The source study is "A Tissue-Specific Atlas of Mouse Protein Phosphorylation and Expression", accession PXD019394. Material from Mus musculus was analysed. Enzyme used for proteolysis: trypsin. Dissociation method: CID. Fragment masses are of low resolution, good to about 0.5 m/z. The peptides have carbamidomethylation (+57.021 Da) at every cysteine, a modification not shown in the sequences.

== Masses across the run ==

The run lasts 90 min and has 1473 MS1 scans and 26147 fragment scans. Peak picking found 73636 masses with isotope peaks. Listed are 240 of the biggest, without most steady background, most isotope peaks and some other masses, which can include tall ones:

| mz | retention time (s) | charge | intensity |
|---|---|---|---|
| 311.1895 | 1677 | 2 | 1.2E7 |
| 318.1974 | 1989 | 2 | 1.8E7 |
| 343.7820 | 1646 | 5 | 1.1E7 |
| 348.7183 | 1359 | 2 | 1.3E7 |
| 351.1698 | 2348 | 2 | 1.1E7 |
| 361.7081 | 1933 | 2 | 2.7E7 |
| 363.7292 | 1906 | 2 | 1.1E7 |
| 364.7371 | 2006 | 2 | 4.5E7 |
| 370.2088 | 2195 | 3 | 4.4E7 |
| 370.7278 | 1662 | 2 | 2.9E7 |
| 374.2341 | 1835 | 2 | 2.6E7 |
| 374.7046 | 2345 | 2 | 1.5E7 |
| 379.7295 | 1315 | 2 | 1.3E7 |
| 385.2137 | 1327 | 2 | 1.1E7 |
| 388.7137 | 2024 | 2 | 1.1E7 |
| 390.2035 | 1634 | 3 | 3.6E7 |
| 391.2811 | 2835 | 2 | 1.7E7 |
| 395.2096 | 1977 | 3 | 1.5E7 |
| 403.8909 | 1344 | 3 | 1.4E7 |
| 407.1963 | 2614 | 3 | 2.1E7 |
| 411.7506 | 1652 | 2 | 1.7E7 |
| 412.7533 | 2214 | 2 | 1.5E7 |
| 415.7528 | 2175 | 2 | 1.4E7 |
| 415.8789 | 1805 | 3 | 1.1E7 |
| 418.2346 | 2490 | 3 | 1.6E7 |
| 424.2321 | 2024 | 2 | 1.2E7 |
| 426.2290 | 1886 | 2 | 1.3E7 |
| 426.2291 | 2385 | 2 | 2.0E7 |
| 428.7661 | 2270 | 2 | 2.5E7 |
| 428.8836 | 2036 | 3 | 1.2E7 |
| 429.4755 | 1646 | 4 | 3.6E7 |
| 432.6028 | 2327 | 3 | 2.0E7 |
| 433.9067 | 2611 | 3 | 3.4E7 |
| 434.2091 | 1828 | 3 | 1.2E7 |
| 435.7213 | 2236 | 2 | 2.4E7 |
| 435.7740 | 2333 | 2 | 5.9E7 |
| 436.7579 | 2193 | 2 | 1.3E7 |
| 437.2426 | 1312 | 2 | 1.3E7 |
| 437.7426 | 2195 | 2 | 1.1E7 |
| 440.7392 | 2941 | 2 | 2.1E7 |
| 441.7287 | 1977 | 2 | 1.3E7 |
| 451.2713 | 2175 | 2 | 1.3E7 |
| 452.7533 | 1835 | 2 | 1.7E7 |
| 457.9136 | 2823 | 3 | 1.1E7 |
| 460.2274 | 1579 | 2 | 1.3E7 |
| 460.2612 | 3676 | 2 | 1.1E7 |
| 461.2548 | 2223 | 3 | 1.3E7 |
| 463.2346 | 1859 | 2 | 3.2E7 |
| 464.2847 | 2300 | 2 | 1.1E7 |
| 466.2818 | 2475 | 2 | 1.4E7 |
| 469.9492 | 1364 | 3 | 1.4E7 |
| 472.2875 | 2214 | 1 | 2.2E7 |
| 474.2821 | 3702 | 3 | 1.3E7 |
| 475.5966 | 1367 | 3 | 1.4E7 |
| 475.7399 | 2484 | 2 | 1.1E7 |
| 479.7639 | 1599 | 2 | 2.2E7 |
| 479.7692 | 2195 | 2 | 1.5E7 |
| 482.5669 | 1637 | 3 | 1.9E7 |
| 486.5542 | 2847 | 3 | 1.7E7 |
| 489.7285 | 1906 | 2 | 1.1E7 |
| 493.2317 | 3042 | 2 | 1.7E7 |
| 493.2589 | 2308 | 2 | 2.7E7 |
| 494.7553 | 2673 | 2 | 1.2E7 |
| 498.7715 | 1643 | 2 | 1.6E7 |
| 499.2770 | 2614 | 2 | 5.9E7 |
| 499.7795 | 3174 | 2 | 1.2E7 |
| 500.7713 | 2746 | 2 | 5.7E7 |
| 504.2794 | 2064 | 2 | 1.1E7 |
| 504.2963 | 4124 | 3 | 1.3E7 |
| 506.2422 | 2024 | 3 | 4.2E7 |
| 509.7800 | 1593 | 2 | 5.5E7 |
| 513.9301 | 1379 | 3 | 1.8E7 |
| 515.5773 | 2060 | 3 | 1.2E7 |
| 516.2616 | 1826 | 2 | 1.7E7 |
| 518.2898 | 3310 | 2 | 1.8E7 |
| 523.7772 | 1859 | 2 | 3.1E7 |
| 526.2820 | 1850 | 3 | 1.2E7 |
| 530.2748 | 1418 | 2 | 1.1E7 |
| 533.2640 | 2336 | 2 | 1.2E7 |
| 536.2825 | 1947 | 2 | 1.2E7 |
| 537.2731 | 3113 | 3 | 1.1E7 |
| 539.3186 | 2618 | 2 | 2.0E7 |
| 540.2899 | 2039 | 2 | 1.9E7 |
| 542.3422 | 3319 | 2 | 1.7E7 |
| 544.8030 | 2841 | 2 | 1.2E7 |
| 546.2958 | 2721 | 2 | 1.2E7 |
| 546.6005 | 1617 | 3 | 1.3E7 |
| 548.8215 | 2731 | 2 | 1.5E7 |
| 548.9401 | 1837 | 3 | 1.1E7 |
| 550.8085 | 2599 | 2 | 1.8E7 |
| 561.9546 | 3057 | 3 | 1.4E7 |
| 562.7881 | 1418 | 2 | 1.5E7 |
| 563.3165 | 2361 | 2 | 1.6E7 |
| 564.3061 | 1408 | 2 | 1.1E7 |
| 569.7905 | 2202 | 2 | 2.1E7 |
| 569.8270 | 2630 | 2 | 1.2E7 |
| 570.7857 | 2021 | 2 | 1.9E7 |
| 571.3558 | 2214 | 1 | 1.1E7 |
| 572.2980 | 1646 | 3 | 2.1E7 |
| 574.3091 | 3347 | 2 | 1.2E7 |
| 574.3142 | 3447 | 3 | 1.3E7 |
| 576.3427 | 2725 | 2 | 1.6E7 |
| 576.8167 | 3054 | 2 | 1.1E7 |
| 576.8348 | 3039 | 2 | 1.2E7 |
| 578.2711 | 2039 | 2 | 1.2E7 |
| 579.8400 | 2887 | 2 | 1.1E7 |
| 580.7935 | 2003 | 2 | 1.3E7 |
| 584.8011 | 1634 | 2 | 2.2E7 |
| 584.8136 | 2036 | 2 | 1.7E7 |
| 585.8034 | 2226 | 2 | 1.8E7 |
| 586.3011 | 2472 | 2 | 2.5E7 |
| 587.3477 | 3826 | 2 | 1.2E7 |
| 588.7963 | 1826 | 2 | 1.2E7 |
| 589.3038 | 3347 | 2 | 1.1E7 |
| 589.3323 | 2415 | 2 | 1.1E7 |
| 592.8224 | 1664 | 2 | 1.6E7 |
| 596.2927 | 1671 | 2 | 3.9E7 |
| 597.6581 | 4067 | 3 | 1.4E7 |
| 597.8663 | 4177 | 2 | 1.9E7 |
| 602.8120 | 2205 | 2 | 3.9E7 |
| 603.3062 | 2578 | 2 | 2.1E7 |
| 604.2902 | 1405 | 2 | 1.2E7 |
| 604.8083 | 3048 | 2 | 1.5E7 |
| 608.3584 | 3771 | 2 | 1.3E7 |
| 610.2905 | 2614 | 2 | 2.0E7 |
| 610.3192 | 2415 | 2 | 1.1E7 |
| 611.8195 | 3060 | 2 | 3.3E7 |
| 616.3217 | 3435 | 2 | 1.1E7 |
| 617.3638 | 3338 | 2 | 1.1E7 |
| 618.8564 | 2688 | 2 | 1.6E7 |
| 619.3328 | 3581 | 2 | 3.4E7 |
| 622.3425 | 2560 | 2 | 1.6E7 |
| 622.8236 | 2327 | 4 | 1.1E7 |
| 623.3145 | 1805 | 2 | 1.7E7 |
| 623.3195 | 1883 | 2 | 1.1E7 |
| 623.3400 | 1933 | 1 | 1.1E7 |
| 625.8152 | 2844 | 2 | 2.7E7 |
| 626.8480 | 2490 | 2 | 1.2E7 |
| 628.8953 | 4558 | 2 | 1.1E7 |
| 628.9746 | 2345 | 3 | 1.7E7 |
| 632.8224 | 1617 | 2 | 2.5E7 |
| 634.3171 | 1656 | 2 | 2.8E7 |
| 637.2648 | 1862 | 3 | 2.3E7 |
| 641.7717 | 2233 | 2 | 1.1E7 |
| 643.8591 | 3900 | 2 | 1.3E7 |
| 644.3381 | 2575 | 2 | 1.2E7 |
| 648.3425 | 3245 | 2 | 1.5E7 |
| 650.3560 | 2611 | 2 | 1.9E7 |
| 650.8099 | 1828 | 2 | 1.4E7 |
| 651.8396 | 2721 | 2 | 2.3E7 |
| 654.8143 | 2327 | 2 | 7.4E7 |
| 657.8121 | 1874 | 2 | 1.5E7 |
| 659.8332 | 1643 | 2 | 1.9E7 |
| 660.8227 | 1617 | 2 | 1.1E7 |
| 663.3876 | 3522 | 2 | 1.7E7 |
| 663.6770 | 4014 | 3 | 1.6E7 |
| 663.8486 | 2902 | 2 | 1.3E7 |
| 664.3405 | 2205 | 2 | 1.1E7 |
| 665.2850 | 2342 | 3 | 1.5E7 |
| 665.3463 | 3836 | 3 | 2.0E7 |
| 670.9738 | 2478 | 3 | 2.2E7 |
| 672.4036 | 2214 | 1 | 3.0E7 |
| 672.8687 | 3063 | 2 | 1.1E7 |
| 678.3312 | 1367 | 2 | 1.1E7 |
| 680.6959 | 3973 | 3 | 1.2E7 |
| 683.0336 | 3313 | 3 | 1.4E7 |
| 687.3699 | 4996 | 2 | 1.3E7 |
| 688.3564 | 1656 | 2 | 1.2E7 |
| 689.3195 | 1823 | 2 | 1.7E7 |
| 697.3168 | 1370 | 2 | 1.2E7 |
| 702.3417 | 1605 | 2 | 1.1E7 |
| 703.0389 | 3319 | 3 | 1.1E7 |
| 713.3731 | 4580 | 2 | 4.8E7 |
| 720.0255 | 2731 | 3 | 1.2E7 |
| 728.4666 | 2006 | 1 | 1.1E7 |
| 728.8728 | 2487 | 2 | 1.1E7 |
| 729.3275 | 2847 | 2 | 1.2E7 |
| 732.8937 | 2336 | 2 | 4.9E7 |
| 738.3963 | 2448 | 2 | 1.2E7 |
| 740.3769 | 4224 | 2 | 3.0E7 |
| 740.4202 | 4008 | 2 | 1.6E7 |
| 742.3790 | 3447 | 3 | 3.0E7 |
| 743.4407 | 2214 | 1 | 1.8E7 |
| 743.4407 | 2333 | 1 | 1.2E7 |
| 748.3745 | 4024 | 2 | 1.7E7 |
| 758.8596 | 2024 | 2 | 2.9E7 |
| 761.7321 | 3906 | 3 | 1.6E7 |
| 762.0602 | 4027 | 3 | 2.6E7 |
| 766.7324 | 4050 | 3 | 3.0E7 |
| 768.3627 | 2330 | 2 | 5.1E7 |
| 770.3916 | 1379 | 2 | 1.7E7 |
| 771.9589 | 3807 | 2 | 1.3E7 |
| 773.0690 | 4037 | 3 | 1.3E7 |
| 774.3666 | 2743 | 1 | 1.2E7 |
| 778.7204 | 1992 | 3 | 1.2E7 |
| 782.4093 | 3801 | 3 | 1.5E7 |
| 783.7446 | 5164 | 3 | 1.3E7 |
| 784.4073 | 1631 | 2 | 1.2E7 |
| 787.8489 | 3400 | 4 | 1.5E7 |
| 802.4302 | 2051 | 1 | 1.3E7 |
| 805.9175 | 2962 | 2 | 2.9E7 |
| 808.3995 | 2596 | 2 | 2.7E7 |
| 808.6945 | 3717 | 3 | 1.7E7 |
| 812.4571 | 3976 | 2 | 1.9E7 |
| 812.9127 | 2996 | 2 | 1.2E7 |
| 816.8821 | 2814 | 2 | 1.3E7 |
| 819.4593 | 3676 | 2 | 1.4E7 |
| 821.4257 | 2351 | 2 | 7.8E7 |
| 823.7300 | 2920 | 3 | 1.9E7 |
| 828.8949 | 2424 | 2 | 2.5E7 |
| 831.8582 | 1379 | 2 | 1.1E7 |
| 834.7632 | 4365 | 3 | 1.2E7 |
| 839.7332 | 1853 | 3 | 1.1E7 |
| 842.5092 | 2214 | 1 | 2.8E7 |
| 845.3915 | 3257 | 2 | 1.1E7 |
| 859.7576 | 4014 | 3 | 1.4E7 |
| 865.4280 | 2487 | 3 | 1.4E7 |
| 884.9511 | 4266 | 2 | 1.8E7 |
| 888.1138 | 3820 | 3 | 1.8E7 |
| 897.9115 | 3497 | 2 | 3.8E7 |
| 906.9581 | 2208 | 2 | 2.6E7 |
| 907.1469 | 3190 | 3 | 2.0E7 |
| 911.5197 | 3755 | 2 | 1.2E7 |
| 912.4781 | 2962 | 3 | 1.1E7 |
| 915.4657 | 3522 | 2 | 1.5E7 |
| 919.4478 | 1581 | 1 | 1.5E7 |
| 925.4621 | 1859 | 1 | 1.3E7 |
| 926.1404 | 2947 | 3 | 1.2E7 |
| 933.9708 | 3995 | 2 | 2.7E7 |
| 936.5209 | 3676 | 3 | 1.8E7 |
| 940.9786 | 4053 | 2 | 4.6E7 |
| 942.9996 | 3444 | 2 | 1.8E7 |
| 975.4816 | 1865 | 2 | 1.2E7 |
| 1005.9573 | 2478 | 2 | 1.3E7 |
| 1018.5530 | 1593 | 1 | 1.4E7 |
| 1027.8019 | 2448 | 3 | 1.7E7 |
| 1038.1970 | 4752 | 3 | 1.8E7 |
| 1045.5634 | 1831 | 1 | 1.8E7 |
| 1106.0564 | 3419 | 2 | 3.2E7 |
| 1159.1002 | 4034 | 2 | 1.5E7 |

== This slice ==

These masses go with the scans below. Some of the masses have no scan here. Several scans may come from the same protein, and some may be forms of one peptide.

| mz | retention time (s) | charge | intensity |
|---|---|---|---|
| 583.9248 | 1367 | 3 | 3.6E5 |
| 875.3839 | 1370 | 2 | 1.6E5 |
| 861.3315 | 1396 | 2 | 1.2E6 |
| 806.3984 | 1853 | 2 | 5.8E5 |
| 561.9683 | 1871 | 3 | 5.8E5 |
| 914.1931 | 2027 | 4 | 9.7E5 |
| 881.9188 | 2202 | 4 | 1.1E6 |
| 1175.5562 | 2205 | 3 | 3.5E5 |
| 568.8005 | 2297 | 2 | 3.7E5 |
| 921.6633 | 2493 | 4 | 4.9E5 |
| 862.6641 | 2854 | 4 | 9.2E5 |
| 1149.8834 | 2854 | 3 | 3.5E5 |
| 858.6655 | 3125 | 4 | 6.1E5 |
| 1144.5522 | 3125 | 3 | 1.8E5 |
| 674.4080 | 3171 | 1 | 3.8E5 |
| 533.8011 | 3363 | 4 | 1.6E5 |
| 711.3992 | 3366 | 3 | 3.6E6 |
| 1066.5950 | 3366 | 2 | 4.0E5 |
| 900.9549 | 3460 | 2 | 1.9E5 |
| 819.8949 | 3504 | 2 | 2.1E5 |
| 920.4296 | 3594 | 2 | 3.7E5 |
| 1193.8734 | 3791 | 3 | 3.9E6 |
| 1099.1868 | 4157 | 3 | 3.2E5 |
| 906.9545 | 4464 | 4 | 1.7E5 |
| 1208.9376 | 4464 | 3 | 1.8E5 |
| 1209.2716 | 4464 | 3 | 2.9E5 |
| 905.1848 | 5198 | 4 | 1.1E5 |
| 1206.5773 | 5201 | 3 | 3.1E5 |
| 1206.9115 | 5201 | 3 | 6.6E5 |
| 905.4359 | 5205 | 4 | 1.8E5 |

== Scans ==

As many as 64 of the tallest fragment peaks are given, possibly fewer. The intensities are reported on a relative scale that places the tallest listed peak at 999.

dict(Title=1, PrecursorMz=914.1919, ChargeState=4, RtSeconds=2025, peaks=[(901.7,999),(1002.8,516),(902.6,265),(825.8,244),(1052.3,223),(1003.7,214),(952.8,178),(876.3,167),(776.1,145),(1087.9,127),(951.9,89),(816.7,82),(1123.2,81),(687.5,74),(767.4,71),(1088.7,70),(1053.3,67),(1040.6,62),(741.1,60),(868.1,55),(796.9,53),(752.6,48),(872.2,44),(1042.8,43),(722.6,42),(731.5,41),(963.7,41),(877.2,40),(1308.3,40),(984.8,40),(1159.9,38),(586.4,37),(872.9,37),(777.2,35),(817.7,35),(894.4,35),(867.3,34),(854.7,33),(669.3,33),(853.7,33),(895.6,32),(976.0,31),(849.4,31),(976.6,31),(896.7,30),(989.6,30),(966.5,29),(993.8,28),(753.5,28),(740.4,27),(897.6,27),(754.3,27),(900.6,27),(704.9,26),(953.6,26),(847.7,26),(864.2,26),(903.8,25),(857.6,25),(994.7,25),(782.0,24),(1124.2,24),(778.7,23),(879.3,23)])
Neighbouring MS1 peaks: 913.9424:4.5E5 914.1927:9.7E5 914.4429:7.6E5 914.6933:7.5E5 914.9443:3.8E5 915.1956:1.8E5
Marked peaks: 586.4 = b5; 687.5 = b6; 776.1 = b15++; 825.8 = b16++; 876.3 = b17++; 894.4 = b8-H2O; 901.7 = y17++; 951.9 = y18++; 1002.8 = y19++; 1040.6 = b9; 1052.3 = y20++; 1087.9 = y21++; 1123.2 = y22++
Match: KAQEETPQQPEAAAAVTTPVTPAGHSHPETNSNEK with an M+1 precursor
Chance of being right: 0.55
Close rivals: KAQEETPQQPEAAAAVTTPVTPAGHSHPETNSN[Deamidated]EK (0.15); KAQEETPQQPEAAAAVTTPVTPAGHSHPETN[Deamidated]SNEK (0.15)
Source protein: Band 4.1-like protein 1 (Epb41l1, Q9Z2H5), if the peptide is right

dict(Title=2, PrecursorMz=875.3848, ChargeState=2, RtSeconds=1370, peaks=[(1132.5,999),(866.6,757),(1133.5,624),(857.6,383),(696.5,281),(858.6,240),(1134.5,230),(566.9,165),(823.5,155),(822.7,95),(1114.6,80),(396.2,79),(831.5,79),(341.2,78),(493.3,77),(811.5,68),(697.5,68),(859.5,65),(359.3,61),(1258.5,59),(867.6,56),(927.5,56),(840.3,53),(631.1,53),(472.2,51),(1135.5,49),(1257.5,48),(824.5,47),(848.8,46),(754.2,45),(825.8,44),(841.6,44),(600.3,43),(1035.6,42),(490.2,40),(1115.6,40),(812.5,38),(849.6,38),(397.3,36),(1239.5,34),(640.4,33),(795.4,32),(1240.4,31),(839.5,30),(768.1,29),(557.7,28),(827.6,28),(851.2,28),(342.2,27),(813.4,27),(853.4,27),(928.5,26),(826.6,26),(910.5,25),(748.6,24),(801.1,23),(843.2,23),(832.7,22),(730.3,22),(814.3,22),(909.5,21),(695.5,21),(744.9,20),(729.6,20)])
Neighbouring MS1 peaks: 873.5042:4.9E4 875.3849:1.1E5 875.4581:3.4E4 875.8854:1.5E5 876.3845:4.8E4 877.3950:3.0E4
Marked peaks: 341.2 = b3-H2O; 359.3 = b3; 472.2 = b4-H2O; 490.2 = b4; 493.3 = y5; 566.9 = y11++; 600.3 = b5-H2O; 696.5 = y13++; 795.4 = b7-NH3; 823.5 = y8; 824.5 = y8 isotope; 866.6 = prec-H2O++; 909.5 = b8-H2O; 910.5 = b8-NH3; 927.5 = b8; 928.5 = b8 isotope; 1035.6 = y10; 1114.6 = y11-H2O or a10; 1132.5 = y11; 1133.5 = y11 isotope; 1239.5 = b11-H2O; 1257.5 = b11
Match: ENDMKPPDNTDSASTK
Chance of being right: 0.99
Source protein: G protein-regulated inducer of neurite outgrowth 1 (Gprin1, Q3UNH4)

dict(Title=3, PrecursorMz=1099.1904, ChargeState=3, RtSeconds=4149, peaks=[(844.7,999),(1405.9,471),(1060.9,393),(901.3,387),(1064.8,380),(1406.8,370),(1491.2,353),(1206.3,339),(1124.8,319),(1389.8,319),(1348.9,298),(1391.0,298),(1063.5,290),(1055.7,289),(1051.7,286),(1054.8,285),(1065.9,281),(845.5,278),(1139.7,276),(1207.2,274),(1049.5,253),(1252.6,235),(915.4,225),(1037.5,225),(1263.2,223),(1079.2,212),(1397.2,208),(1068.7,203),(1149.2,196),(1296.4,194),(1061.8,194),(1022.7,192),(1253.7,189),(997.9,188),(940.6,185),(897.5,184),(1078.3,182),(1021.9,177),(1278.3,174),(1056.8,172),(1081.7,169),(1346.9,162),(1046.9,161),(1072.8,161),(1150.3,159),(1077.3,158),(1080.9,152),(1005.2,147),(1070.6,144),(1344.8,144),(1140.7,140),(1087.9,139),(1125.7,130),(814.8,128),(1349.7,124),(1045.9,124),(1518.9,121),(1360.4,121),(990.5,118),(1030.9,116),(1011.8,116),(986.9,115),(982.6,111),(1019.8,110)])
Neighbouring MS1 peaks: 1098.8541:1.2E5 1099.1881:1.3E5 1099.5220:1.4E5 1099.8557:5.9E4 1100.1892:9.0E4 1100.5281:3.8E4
Marked peaks: 940.6 = y16++; 982.6 = b8; 1011.8 = y18++; 1060.9 = y27+++; 1068.7 = y9; 1139.7 = y10; 1140.7 = y10 isotope; 1252.6 = y11; 1253.7 = y11 isotope; 1344.8 = b11; 1389.8 = y12; 1391.0 = y12 isotope
Match: DQCLSHLQQYAAAYQQHLAAYEQLTSEK with an M+1 precursor
Chance of being right: 0.65
Close rivals: DQCLSHLQQYAAAYQQ[Deamidated]HLAAYEQLTSEK (0.10); DQCLSHLQQYAAAYQ[Deamidated]QHLAAYEQLTSEK (0.05)
Source protein: Golgin subfamily A member 2 (Golga2, Q921M4), if the peptide is right

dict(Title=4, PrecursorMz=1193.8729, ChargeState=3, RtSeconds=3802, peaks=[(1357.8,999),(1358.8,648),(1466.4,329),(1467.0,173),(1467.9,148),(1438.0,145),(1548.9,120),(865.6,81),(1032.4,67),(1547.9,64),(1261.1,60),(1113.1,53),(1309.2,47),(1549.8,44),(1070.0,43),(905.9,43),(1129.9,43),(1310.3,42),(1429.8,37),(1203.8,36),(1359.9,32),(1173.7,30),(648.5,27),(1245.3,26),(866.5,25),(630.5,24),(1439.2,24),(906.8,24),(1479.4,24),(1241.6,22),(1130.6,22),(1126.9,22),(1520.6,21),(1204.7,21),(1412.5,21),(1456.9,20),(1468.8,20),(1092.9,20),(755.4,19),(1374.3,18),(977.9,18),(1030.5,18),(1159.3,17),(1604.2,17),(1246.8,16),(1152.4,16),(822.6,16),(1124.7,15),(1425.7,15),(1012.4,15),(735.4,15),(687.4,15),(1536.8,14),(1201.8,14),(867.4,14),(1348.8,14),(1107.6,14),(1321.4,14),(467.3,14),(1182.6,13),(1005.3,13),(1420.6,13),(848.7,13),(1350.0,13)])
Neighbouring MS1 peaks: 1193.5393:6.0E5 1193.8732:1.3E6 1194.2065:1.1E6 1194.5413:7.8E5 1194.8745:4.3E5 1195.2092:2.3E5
Marked peaks: 630.5 = b5-H2O; 648.5 = b5; 865.6 = b7; 866.5 = b7 isotope; 905.9 = y24+++; 1113.1 = y29+++; 1129.9 = y20++; 1309.2 = y23++; 1357.8 = y24++; 1438.0 = y25++; 1466.4 = y26++
Match: EIELYGCPPDFPEEEEEEEESSAKPGDIVVR with an M+1 precursor
Chance of being right: 0.40
Source protein: Leucine--tRNA ligase, cytoplasmic (Lars1, Q8BMJ2), if the peptide is right

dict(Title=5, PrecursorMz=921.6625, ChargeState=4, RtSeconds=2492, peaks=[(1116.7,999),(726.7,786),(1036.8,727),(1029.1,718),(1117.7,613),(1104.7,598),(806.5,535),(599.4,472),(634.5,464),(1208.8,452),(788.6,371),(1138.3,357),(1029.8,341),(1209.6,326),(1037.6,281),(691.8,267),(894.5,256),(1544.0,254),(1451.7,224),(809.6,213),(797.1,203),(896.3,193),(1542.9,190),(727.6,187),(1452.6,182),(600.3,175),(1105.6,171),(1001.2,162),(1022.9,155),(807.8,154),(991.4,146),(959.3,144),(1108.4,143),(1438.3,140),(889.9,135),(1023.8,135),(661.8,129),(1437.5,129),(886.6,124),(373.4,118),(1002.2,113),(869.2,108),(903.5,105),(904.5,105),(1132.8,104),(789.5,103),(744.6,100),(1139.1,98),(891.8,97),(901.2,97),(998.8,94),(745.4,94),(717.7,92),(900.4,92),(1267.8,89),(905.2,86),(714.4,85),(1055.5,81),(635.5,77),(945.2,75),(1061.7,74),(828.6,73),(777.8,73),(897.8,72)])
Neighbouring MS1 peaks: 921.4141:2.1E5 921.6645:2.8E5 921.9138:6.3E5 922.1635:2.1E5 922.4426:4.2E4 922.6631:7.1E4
Marked peaks: 373.4 = y3; 599.4 = y5; 600.3 = y5 isotope; 634.5 = y11++; 726.7 = y13++; 788.6 = b16++; 809.6 = y7; 896.3 = y8; 901.2 = b19++; 991.4 = b30+++; 1001.2 = b21++; 1029.1 = b31+++; 1036.8 = b22++; 1116.7 = b23++; 1132.8 = y21++; 1208.8 = b25++; 1267.8 = y11; 1437.5 = b29++; 1451.7 = y13; 1452.6 = y13 isotope; 1542.9 = b31++
Match: HTSSSGAAEGASCSERPAGSLACPSPNCSPLPETPR with an M+1 precursor
Chance of being right: 0.30
Close rivals: HTSSSGAAEGASCSER[Deamidated]PAGSLACPSPNCSPLPETPR (0.05)
Source protein: G protein-regulated inducer of neurite outgrowth 1 (Gprin1, Q3UNH4), if the peptide is right

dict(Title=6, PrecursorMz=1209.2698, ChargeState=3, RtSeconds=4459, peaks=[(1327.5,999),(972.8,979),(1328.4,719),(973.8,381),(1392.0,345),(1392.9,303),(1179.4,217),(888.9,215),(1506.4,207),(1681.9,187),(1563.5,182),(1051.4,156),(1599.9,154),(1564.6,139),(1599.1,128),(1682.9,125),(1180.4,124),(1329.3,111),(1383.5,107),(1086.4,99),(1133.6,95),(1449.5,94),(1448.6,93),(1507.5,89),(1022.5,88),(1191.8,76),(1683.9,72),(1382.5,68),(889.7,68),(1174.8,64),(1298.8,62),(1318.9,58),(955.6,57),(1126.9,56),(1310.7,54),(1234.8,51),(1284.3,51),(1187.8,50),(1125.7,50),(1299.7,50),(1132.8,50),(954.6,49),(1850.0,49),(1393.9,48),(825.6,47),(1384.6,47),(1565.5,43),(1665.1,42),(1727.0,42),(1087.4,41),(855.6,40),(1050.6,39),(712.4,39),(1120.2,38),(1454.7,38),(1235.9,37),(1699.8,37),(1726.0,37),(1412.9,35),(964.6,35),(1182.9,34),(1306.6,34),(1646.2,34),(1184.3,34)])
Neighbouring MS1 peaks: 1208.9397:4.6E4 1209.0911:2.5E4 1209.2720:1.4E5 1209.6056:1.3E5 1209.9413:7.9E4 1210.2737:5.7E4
Marked peaks: 712.4 = b7-H2O; 888.9 = y15++; 954.6 = b9-H2O; 972.8 = y17++; 1022.5 = y18++; 1051.4 = y19++ or b10-H2O; 1086.4 = y20++; 1133.6 = y32+++; 1179.4 = y22++; 1298.8 = b26++; 1327.5 = y25++; 1383.5 = y26-H2O++ or y26-NH3++; 1392.0 = y26++; 1448.6 = y27++; 1454.7 = b14; 1506.4 = y28++; 1563.5 = y29++; 1599.1 = y30++; 1681.9 = b17; 1682.9 = b17 isotope; 1850.0 = b19
Match: EVSLADDIEPAQGEAGVPAPHENPTAQQ[Deamidated]IMQLLR
Chance of being right: 0.25
Close rivals: EVSLADDIEPAQGEAGVPAPHENPTAQQIMQ[Deamidated]LLR (0.20); EVSLADDIEPAQGEAGVPAPHENPTAQ[Deamidated]QIMQLLR (0.20); EVSLADDIEPAQGEAGVPAPHEN[Deamidated]PTAQQIMQLLR (0.15)
Source protein: Golgin subfamily A member 2 (Golga2, Q921M4)

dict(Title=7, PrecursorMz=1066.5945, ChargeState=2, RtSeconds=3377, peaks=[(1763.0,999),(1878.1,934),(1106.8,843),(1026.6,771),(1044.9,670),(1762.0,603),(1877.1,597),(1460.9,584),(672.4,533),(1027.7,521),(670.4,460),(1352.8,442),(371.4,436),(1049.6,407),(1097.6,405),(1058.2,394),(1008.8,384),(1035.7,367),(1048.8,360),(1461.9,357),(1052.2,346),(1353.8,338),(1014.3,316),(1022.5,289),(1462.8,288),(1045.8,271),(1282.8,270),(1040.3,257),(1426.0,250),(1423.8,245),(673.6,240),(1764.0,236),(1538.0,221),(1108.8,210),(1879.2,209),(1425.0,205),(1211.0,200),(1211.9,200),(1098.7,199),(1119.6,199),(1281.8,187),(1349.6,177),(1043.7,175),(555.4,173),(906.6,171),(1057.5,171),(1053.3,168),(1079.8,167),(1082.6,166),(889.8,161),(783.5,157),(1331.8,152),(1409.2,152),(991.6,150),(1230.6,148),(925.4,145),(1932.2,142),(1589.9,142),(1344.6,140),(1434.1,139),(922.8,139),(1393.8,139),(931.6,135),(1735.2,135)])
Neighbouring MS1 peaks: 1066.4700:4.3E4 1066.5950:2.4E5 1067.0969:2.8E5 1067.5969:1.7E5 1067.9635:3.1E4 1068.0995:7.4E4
Marked peaks: 371.4 = y3; 672.4 = y6; 673.6 = y6 isotope; 783.5 = y7-H2O; 1026.6 = y9; 1027.7 = y9 isotope; 1035.7 = b11; 1097.6 = y10; 1098.7 = y10 isotope; 1106.8 = b12; 1281.8 = y12; 1331.8 = b14; 1352.8 = y13; 1353.8 = y13 isotope; 1423.8 = y14; 1460.9 = b15; 1461.9 = b15 isotope; 1762.0 = b18; 1763.0 = y18-NH3; 1764.0 = y18-NH3 isotope; 1877.1 = y19
Match: VRPGSVLAAALAPQEATEPVR
Chance of being right: 0.99
Source protein: G protein-regulated inducer of neurite outgrowth 1 (Gprin1, Q3UNH4)

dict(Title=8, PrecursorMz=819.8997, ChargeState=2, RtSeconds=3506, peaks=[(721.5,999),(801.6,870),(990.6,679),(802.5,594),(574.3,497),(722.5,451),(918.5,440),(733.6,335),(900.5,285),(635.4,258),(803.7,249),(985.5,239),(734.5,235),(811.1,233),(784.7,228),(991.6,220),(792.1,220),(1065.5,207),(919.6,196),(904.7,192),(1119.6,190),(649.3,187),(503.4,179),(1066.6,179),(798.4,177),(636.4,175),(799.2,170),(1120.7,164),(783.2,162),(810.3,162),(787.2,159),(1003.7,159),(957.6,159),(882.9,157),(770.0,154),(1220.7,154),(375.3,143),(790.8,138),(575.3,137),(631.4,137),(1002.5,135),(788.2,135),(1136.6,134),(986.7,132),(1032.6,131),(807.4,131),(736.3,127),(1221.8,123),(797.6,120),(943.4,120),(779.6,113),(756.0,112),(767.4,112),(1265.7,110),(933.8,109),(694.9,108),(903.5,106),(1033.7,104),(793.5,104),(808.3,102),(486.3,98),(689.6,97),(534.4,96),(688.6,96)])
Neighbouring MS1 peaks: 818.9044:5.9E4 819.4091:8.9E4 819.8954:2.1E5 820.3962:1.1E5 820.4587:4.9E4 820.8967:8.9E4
Marked peaks: 375.3 = y3; 486.3 = y4-NH3; 503.4 = y4; 574.3 = y5; 575.3 = y5 isotope; 649.3 = b6; 721.5 = y6; 722.5 = y6 isotope; 811.1 = prec-H2O++; 900.5 = b9-H2O; 918.5 = b9; 919.6 = b9 isotope; 990.6 = y9; 991.6 = y9 isotope; 1065.5 = b10; 1119.6 = y10; 1120.7 = y10 isotope; 1136.6 = b11; 1220.7 = y11; 1221.8 = y11 isotope
Match: SDSETEGLVFAQDLK
Chance of being right: 0.99
Source protein: Band 4.1-like protein 1 (Epb41l1, Q9Z2H5)

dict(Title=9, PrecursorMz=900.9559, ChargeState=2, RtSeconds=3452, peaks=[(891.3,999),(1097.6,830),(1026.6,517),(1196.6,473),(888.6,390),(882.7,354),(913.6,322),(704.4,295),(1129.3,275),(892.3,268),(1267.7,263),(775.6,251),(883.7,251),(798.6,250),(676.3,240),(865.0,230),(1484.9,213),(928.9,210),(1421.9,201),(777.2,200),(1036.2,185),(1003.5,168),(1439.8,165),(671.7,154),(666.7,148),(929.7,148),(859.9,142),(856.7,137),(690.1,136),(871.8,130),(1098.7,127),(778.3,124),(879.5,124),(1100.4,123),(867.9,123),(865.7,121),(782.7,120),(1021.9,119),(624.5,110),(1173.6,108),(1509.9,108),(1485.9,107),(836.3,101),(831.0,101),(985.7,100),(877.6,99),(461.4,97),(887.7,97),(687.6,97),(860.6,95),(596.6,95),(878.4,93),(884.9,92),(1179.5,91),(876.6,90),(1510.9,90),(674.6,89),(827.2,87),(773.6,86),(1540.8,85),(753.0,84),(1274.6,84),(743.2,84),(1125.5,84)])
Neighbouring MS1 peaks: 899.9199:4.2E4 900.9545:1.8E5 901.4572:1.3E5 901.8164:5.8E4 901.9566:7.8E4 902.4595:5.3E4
Marked peaks: 461.4 = y4; 624.5 = y5; 704.4 = b6; 775.6 = b7; 798.6 = y7; 860.6 = a8; 888.6 = b8; 913.6 = y8; 1003.5 = b9; 1026.6 = y9; 1097.6 = y10; 1098.7 = y10 isotope; 1196.6 = y11; 1267.7 = y12; 1421.9 = b13-H2O; 1439.8 = b13; 1509.9 = y14; 1510.9 = y14 isotope; 1540.8 = b14
Match: YQELAVALDSSYVTNK
Chance of being right: 0.99
Source protein: Golgin subfamily A member 2 (Golga2, Q921M4)

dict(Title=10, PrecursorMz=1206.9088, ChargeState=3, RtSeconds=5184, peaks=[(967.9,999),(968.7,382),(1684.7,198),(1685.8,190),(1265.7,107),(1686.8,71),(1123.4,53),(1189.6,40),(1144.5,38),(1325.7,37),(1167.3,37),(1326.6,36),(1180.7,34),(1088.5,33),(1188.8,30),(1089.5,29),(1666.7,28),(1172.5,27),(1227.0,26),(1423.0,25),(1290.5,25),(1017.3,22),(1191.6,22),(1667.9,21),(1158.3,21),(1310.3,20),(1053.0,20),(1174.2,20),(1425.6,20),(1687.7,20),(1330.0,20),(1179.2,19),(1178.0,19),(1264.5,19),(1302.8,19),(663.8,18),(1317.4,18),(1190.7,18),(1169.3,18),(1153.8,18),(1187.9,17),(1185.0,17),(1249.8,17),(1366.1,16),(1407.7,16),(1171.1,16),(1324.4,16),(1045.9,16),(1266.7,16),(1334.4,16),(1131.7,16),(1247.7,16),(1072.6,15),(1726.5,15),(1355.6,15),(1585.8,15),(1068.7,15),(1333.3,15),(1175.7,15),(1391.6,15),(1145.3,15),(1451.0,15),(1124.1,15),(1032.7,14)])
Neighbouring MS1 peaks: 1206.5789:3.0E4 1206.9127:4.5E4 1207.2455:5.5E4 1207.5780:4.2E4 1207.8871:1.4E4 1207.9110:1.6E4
Marked peaks: 967.9 = y16++; 1053.0 = y18++; 1265.7 = y22++; 1666.7 = b17-H2O; 1667.9 = b17-H2O isotope; 1684.7 = b17; 1685.8 = b17 isotope
Match: DEQDGASADAEPWAAAVPPEWVPIIQ[Deamidated]QDIQSQR
Chance of being right: 0.25
Close rivals: DEQDGASADAEPWAAAVPPEWVPIIQQ[Deamidated]DIQSQR (0.25); DEQDGASADAEPWAAAVPPEWVPIIQQDIQ[Deamidated]SQR (0.20); DEQDGASADAEPWAAAVPPEWVPIIQQDIQSQ[Deamidated]R (0.20)
Source protein: Large proline-rich protein BAG6 (Bag6, Q9Z1R2)

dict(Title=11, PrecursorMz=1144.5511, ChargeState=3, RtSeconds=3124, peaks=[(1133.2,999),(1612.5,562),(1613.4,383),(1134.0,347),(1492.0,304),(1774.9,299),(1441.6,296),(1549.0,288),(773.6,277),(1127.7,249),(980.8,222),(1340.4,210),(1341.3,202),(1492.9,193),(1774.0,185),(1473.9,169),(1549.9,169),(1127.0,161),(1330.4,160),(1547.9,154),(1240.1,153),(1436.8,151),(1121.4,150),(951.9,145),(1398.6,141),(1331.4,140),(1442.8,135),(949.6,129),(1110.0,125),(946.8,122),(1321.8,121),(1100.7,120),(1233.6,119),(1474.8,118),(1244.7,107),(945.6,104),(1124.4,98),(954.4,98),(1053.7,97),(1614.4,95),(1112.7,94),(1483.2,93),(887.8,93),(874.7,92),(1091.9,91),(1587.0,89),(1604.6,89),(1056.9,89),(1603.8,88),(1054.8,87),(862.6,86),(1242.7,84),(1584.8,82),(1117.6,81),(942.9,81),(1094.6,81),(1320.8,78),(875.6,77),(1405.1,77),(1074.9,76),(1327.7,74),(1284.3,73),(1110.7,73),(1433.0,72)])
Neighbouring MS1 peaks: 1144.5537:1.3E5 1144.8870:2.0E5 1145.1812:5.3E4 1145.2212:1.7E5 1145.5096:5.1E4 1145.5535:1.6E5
Marked peaks: 773.6 = y7; 874.7 = y8; 887.8 = y17++; 945.6 = y9; 951.9 = y18++; 954.4 = b10; 1053.7 = y20++; 1074.9 = y10; 1091.9 = b22-H2O++; 1094.6 = b12-H2O; 1100.7 = b22++; 1112.7 = b12; 1127.7 = y11-H2O; 1240.1 = y24++; 1330.4 = b27++; 1340.4 = y26++; 1441.6 = y28++; 1473.9 = b15; 1474.8 = b15 isotope; 1492.0 = y29++; 1547.9 = y15; 1612.5 = y32++; 1774.0 = y17
Match: AHGALTSDNSGTTLFGKPEPMSSAEATPTASEIR
Chance of being right: 0.99
Source protein: G protein-regulated inducer of neurite outgrowth 1 (Gprin1, Q3UNH4)

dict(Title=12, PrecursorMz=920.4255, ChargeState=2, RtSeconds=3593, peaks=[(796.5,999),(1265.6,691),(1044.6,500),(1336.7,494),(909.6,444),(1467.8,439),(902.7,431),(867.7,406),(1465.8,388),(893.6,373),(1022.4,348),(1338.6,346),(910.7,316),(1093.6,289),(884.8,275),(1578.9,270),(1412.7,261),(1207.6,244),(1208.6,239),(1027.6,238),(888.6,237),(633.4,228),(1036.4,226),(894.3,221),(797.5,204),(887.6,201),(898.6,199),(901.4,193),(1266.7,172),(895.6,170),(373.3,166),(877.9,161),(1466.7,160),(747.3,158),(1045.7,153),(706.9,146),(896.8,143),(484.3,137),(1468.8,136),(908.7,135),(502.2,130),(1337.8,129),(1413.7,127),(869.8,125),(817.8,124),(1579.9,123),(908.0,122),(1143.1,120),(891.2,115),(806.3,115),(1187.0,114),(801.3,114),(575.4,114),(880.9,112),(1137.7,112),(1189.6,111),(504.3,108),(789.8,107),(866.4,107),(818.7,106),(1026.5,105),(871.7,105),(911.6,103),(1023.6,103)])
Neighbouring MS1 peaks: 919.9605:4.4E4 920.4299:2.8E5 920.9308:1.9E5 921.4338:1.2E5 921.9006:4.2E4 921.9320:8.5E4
Marked peaks: 373.3 = y3; 484.3 = y4-H2O; 502.2 = y4; 504.3 = b4; 575.4 = b5; 633.4 = y5; 747.3 = b7; 796.5 = y6; 797.5 = y6 isotope; 801.3 = b8-NH3; 909.6 = y7; 910.7 = y7 isotope; 1022.4 = y8; 1023.6 = y8 isotope; 1026.5 = b10-H2O; 1027.6 = b10-NH3; 1044.6 = b10; 1045.7 = b10 isotope; 1093.6 = y9; 1189.6 = b11-H2O; 1207.6 = b11; 1265.6 = y11; 1266.7 = y11 isotope; 1336.7 = y12; 1337.8 = y12 isotope; 1338.6 = b12; 1465.8 = y13; 1466.7 = y13 isotope; 1467.8 = b13; 1468.8 = b13 isotope; 1578.9 = y14; 1579.9 = y14 isotope
Match: NM[Oxidation]IEAGDALIYMEPEK
Chance of being right: 0.99
Source protein: a variant or close relative of Leucine--tRNA ligase, cytoplasmic (Lars1, Q8BMJ2)

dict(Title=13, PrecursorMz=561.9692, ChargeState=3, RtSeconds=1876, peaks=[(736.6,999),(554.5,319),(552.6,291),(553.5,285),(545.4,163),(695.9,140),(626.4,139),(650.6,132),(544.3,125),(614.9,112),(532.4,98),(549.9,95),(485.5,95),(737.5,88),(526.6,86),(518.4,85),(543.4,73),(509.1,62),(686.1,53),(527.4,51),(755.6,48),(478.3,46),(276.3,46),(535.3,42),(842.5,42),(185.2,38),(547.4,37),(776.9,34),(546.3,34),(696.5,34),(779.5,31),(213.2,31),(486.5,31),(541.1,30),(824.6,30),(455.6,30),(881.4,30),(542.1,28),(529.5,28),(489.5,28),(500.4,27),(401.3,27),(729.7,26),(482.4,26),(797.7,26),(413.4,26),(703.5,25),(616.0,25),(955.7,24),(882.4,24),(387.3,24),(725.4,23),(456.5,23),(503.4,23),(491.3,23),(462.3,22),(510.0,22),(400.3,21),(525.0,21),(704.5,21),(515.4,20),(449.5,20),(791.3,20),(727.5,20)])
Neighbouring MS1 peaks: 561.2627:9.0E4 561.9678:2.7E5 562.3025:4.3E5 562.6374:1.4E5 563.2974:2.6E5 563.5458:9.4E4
Marked peaks: no assignments
Match: none found

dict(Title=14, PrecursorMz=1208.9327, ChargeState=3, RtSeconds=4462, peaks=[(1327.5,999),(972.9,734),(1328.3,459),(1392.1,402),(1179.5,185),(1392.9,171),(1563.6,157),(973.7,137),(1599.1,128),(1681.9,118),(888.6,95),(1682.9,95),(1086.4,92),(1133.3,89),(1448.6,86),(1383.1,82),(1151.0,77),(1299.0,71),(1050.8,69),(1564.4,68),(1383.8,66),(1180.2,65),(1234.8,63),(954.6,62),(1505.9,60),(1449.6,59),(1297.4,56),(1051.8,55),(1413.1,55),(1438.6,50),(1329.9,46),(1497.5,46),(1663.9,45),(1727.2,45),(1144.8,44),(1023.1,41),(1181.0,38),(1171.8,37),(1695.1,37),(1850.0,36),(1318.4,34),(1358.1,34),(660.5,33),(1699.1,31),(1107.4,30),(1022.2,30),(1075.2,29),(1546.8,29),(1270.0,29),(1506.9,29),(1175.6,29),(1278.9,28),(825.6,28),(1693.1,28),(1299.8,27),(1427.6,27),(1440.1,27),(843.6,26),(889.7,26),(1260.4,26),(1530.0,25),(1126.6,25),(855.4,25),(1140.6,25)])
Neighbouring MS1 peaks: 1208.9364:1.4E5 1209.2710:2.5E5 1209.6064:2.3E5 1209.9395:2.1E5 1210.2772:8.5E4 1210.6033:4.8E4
Marked peaks: 660.5 = y5; 825.6 = b8-H2O; 843.6 = b8; 888.6 = y15++; 954.6 = b9-H2O; 972.9 = y17++; 1022.2 = y18++; 1050.8 = y19++; 1086.4 = y20++; 1107.4 = b22++; 1133.3 = y32+++; 1151.0 = y21++; 1179.5 = y22++; 1278.9 = y24++; 1327.5 = y25++; 1383.1 = y26-H2O++; 1392.1 = y26++; 1413.1 = y12; 1448.6 = y27++; 1505.9 = y28++; 1563.6 = y29++; 1599.1 = y30++; 1681.9 = b17; 1682.9 = b17 isotope; 1699.1 = y32++; 1850.0 = b19
Match: EVSLADDIEPAQGEAGVPAPHENPTAQQIMQLLR
Chance of being right: 0.99
Source protein: Golgin subfamily A member 2 (Golga2, Q921M4)

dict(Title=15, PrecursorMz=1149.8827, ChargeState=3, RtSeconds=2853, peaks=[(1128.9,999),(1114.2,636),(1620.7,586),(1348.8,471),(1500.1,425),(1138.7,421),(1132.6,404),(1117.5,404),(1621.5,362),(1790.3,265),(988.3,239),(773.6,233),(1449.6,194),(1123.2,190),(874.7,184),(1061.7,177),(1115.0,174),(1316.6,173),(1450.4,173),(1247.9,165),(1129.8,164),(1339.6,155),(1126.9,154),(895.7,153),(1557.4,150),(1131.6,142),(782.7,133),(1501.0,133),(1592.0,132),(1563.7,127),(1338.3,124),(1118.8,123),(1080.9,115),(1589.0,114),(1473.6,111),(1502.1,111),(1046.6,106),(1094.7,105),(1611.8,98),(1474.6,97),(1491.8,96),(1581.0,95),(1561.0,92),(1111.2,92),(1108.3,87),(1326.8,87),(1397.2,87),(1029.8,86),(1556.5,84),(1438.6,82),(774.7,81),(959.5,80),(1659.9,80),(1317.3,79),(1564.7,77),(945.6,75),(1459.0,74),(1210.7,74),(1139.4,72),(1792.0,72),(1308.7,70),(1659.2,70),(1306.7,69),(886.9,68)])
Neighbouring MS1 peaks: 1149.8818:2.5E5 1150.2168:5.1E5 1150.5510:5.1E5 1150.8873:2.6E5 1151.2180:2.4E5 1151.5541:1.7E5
Relative to scan 11, the neutral mass is about 15.99 Da heavier. Shared peaks include scan 11's y7, y8 and y9. Moved by the same mass, divided by the ion's charge: that scan's b27++ to 1338.3, y15 to 1563.7, y17++ to 895.7, y18++ to 959.5, y24++ to 1247.9.
Marked peaks: 773.6 = y7; 774.7 = y7 isotope; 782.7 = y15++; 874.7 = y8; 895.7 = y17++; 945.6 = y9; 959.5 = y18++; 988.3 = y19++; 1061.7 = y20++ or y31+++; 1080.9 = y32+++; 1094.7 = b12-H2O; 1247.9 = y24++; 1308.7 = b14-H2O; 1326.8 = b14; 1338.3 = b27++; 1449.6 = y28++; 1500.1 = y29++; 1556.5 = y30++; 1563.7 = y15; 1564.7 = y15 isotope; 1581.0 = b32++; 1592.0 = y31++; 1620.7 = y32++; 1659.2 = b17
Match: AHGALTSDNSGTTLFGKPEPM[Oxidation]SSAEATPTASEIR
Chance of being right: 0.90
Source protein: G protein-regulated inducer of neurite outgrowth 1 (Gprin1, Q3UNH4)

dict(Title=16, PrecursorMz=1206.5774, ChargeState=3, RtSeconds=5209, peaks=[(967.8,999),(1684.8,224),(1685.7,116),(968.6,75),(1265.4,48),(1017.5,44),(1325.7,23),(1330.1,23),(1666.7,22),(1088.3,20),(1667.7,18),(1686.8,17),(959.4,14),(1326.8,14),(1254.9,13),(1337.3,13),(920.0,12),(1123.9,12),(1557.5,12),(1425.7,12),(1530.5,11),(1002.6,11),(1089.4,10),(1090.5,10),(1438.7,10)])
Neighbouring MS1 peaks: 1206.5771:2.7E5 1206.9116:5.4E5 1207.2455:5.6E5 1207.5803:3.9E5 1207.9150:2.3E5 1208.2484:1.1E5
Marked peaks: 967.8 = y16++; 1017.5 = y17++; 1265.4 = y22++; 1325.7 = y11; 1326.8 = y11 isotope; 1330.1 = y23++; 1666.7 = b17-H2O; 1667.7 = b17-H2O isotope; 1684.8 = b17; 1685.7 = b17 isotope
Match: DEQDGASADAEPWAAAVPPEWVPIIQQDIQSQR
Chance of being right: 0.90
Source protein: Large proline-rich protein BAG6 (Bag6, Q9Z1R2)

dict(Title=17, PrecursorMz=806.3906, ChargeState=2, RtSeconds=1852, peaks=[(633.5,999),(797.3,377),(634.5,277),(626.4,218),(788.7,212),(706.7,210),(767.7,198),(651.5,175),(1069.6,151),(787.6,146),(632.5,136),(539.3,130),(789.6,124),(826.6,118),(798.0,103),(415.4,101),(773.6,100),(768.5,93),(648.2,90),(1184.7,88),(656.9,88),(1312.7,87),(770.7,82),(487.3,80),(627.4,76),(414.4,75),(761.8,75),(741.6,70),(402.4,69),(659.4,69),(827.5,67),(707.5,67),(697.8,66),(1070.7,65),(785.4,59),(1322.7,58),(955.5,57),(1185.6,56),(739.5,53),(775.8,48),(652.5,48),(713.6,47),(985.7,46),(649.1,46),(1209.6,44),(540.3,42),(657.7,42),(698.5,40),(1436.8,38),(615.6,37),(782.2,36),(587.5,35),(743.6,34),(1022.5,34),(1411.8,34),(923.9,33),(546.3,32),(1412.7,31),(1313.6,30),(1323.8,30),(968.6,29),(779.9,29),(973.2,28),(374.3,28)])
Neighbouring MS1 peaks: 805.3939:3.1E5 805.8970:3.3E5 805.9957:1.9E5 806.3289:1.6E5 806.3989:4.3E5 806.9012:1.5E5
Marked peaks: 402.4 = y3; 539.3 = y4; 540.3 = y4 isotope; 626.4 = y5; 627.4 = y5 isotope; 656.9 = y11++; 706.7 = y12++; 739.5 = y6; 768.5 = b7-NH3; 770.7 = y13++; 785.4 = b7; 797.3 = prec-H2O++; 826.6 = y7; 827.5 = y7 isotope; 955.5 = y8; 968.6 = b9-NH3; 985.7 = b9; 1069.6 = y9; 1070.7 = y9 isotope; 1184.7 = y10; 1185.6 = y10 isotope; 1209.6 = b11; 1312.7 = y11; 1313.6 = y11 isotope; 1322.7 = b12; 1323.8 = b12 isotope; 1411.8 = y12; 1412.7 = y12 isotope; 1436.8 = b13
Match: AQVQDNESLSHLNR with an M+1 precursor
Chance of being right: 0.85
Source protein: Golgin subfamily A member 2 (Golga2, Q921M4)

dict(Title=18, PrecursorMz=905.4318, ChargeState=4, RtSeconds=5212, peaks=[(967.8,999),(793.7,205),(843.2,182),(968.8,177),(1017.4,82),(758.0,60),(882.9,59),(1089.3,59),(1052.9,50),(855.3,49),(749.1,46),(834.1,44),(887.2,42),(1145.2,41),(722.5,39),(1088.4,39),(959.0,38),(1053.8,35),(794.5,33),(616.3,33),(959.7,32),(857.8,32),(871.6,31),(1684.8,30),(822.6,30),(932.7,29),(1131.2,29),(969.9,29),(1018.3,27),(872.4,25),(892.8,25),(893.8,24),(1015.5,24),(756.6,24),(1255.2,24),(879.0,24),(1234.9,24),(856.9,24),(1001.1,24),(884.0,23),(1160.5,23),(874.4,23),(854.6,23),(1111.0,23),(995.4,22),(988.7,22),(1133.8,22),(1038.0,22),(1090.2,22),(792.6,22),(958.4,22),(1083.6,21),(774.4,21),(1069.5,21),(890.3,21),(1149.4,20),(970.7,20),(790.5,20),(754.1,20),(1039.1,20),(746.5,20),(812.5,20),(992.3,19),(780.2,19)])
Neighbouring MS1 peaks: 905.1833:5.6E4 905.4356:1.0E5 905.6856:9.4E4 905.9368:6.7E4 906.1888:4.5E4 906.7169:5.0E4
Marked peaks: 616.3 = b6; 746.5 = y6; 774.4 = b8; 793.7 = b16++; 843.2 = b17++; 874.4 = y7; 967.8 = y16++; 1017.4 = y17++; 1684.8 = b17
Match: DEQDGASADAEPWAAAVPPEWVPIIQ[Deamidated]QDIQSQR
Chance of being right: 0.40
Close rivals: DEQDGASADAEPWAAAVPPEWVPIIQQDIQSQR with an M+1 precursor (0.25); DEQDGASADAEPWAAAVPPEWVPIIQQ[Deamidated]DIQSQR (0.10)
Source protein: Large proline-rich protein BAG6 (Bag6, Q9Z1R2), if the peptide is right

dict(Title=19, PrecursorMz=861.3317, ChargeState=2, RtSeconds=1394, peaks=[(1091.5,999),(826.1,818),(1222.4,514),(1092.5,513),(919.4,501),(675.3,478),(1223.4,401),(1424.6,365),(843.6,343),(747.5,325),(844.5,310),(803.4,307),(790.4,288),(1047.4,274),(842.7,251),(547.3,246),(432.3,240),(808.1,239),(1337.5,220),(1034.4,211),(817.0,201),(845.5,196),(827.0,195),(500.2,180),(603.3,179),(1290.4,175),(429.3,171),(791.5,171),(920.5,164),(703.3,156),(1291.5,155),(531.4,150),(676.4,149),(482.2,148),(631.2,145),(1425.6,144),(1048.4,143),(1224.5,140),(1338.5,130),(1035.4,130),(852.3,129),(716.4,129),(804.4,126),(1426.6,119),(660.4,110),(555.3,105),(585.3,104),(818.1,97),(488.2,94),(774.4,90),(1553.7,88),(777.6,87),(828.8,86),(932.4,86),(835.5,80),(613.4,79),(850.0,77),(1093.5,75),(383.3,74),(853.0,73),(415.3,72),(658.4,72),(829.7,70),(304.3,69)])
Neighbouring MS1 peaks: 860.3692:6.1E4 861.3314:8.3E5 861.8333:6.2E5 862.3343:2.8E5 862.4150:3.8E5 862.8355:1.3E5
Marked peaks: 304.3 = y2; 415.3 = y3-NH3; 432.3 = y3; 482.2 = b5-H2O; 500.2 = b5; 547.3 = y4; 603.3 = a6; 613.4 = b6-H2O; 631.2 = b6; 658.4 = y5-NH3; 675.3 = y5; 676.4 = y5 isotope; 777.6 = y13++; 790.4 = y6; 791.5 = y6 isotope; 803.4 = b8; 804.4 = b8 isotope; 817.0 = y14-H2O++; 826.1 = y14++; 852.3 = prec-H2O++; 919.4 = y7; 920.5 = y7 isotope; 932.4 = b9; 1034.4 = y8; 1035.4 = y8 isotope; 1047.4 = b10; 1048.4 = b10 isotope; 1091.5 = y9; 1092.5 = y9 isotope; 1222.4 = y10; 1223.4 = y10 isotope; 1290.4 = b12; 1291.5 = b12 isotope; 1337.5 = y11; 1338.5 = y11 isotope; 1424.6 = y12; 1425.6 = y12 isotope; 1553.7 = y13
Match: APESDMGDEDQDQER
Chance of being right: 0.99
Source protein: Band 4.1-like protein 1 (Epb41l1, Q9Z2H5)

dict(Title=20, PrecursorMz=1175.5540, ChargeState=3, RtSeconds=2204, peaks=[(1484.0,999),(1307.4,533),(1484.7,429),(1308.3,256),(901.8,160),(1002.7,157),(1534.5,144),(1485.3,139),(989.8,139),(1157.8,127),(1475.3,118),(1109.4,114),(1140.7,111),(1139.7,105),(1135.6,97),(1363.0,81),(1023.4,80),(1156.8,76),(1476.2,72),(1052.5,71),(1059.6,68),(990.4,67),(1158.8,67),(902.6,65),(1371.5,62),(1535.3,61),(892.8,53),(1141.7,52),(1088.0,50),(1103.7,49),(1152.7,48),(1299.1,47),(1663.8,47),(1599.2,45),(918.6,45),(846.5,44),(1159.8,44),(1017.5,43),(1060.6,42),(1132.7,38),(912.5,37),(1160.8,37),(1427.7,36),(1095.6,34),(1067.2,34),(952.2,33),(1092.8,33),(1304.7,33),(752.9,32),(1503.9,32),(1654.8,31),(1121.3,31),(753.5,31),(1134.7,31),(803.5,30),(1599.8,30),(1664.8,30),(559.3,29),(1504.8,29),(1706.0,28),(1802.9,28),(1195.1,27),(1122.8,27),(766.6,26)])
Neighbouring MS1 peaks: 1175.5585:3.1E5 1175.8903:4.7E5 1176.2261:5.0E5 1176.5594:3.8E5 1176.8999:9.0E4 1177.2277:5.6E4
Marked peaks: 559.3 = b5; 752.9 = y14++; 901.8 = y17++ or b18-H2O++; 912.5 = b8; 918.6 = y8; 989.8 = y29+++; 1002.7 = y19++; 1023.4 = y30+++; 1059.6 = b21++; 1109.4 = y32+++; 1307.4 = y26++; 1484.0 = y29++; 1534.5 = y30++; 1802.9 = b18-H2O
Match: AQEETPQQPEAAAAVTTPVTPAGHSHPETNSNEK
Chance of being right: 0.90
Source protein: Band 4.1-like protein 1 (Epb41l1, Q9Z2H5)

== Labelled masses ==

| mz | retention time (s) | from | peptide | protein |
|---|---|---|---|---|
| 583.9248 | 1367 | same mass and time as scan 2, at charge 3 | ENDMKPPDNTDSASTK | Gprin1 |
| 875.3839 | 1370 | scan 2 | ENDMKPPDNTDSASTK | Gprin1 |
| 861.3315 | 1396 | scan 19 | APESDMGDEDQDQER | Epb41l1 |
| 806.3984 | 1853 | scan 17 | AQVQDNESLSHLNR with an M+1 precursor | Golga2 |
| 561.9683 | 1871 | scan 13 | no label | - |
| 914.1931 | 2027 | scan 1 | KAQEETPQQPEAAAAVTTPVTPAGHSHPETNSNEK with an M+1 precursor (uncertain) | Epb41l1, if the peptide is right |
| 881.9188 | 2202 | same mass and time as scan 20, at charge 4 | AQEETPQQPEAAAAVTTPVTPAGHSHPETNSNEK | Epb41l1 |
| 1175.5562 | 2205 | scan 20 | AQEETPQQPEAAAAVTTPVTPAGHSHPETNSNEK | Epb41l1 |
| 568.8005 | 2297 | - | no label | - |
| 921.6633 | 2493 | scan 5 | HTSSSGAAEGASCSERPAGSLACPSPNCSPLPETPR with an M+1 precursor (only a guess) | Gprin1, if the peptide is right |
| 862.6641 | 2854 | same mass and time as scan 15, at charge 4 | AHGALTSDNSGTTLFGKPEPM[Oxidation]SSAEATPTASEIR | Gprin1 |
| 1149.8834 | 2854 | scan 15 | AHGALTSDNSGTTLFGKPEPM[Oxidation]SSAEATPTASEIR | Gprin1 |
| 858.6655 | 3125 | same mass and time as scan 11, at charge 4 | AHGALTSDNSGTTLFGKPEPMSSAEATPTASEIR | Gprin1 |
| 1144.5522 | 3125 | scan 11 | AHGALTSDNSGTTLFGKPEPMSSAEATPTASEIR | Gprin1 |
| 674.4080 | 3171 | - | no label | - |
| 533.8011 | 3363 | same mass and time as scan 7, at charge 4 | VRPGSVLAAALAPQEATEPVR | Gprin1 |
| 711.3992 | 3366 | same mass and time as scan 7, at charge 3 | VRPGSVLAAALAPQEATEPVR | Gprin1 |
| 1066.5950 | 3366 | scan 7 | VRPGSVLAAALAPQEATEPVR | Gprin1 |
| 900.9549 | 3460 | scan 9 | YQELAVALDSSYVTNK | Golga2 |
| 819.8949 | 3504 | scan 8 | SDSETEGLVFAQDLK | Epb41l1 |
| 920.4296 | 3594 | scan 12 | NM[Oxidation]IEAGDALIYMEPEK | a variant or close relative of Lars1 |
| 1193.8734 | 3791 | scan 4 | EIELYGCPPDFPEEEEEEEESSAKPGDIVVR with an M+1 precursor (only a guess) | Lars1, if the peptide is right |
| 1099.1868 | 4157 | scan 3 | DQCLSHLQQYAAAYQQHLAAYEQLTSEK with an M+1 precursor (uncertain) | Golga2, if the peptide is right |
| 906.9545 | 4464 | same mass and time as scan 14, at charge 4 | EVSLADDIEPAQGEAGVPAPHENPTAQQIMQLLR | Golga2 |
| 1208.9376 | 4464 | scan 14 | EVSLADDIEPAQGEAGVPAPHENPTAQQIMQLLR | Golga2 |
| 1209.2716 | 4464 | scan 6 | EVSLADDIEPAQGEAGVPAPHENPTAQQ[Deamidated]IMQLLR (site uncertain) | Golga2 |
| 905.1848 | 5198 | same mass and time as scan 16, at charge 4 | DEQDGASADAEPWAAAVPPEWVPIIQQDIQSQR | Bag6 |
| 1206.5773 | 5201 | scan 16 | DEQDGASADAEPWAAAVPPEWVPIIQQDIQSQR | Bag6 |
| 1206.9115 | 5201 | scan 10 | DEQDGASADAEPWAAAVPPEWVPIIQ[Deamidated]QDIQSQR (site uncertain) | Bag6 |
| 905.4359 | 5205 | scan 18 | DEQDGASADAEPWAAAVPPEWVPIIQ[Deamidated]QDIQSQR (only a guess) | Bag6, if the peptide is right |

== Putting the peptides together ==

- Scans 2, 7, 11 and 15: 3 peptides of G protein-regulated inducer of neurite outgrowth 1 (Gprin1, Q3UNH4). These scans cover residues 65-98, 230-245 and 813-833 of its 932 residues. Scan 5 may belong here too.
- Scans 6, 9, 14 and 17: 3 peptides of Golgin subfamily A member 2 (Golga2, Q921M4). These scans cover residues 159-174, 485-498 and 932-965 of its 999 residues. Scan 3 may belong here too.
- Scans 8, 19 and 20: 3 peptides of Band 4.1-like protein 1 (Epb41l1, Q9Z2H5). These scans cover residues 14-47, 575-589 and 648-662 of its 879 residues. Scan 1 may belong here too.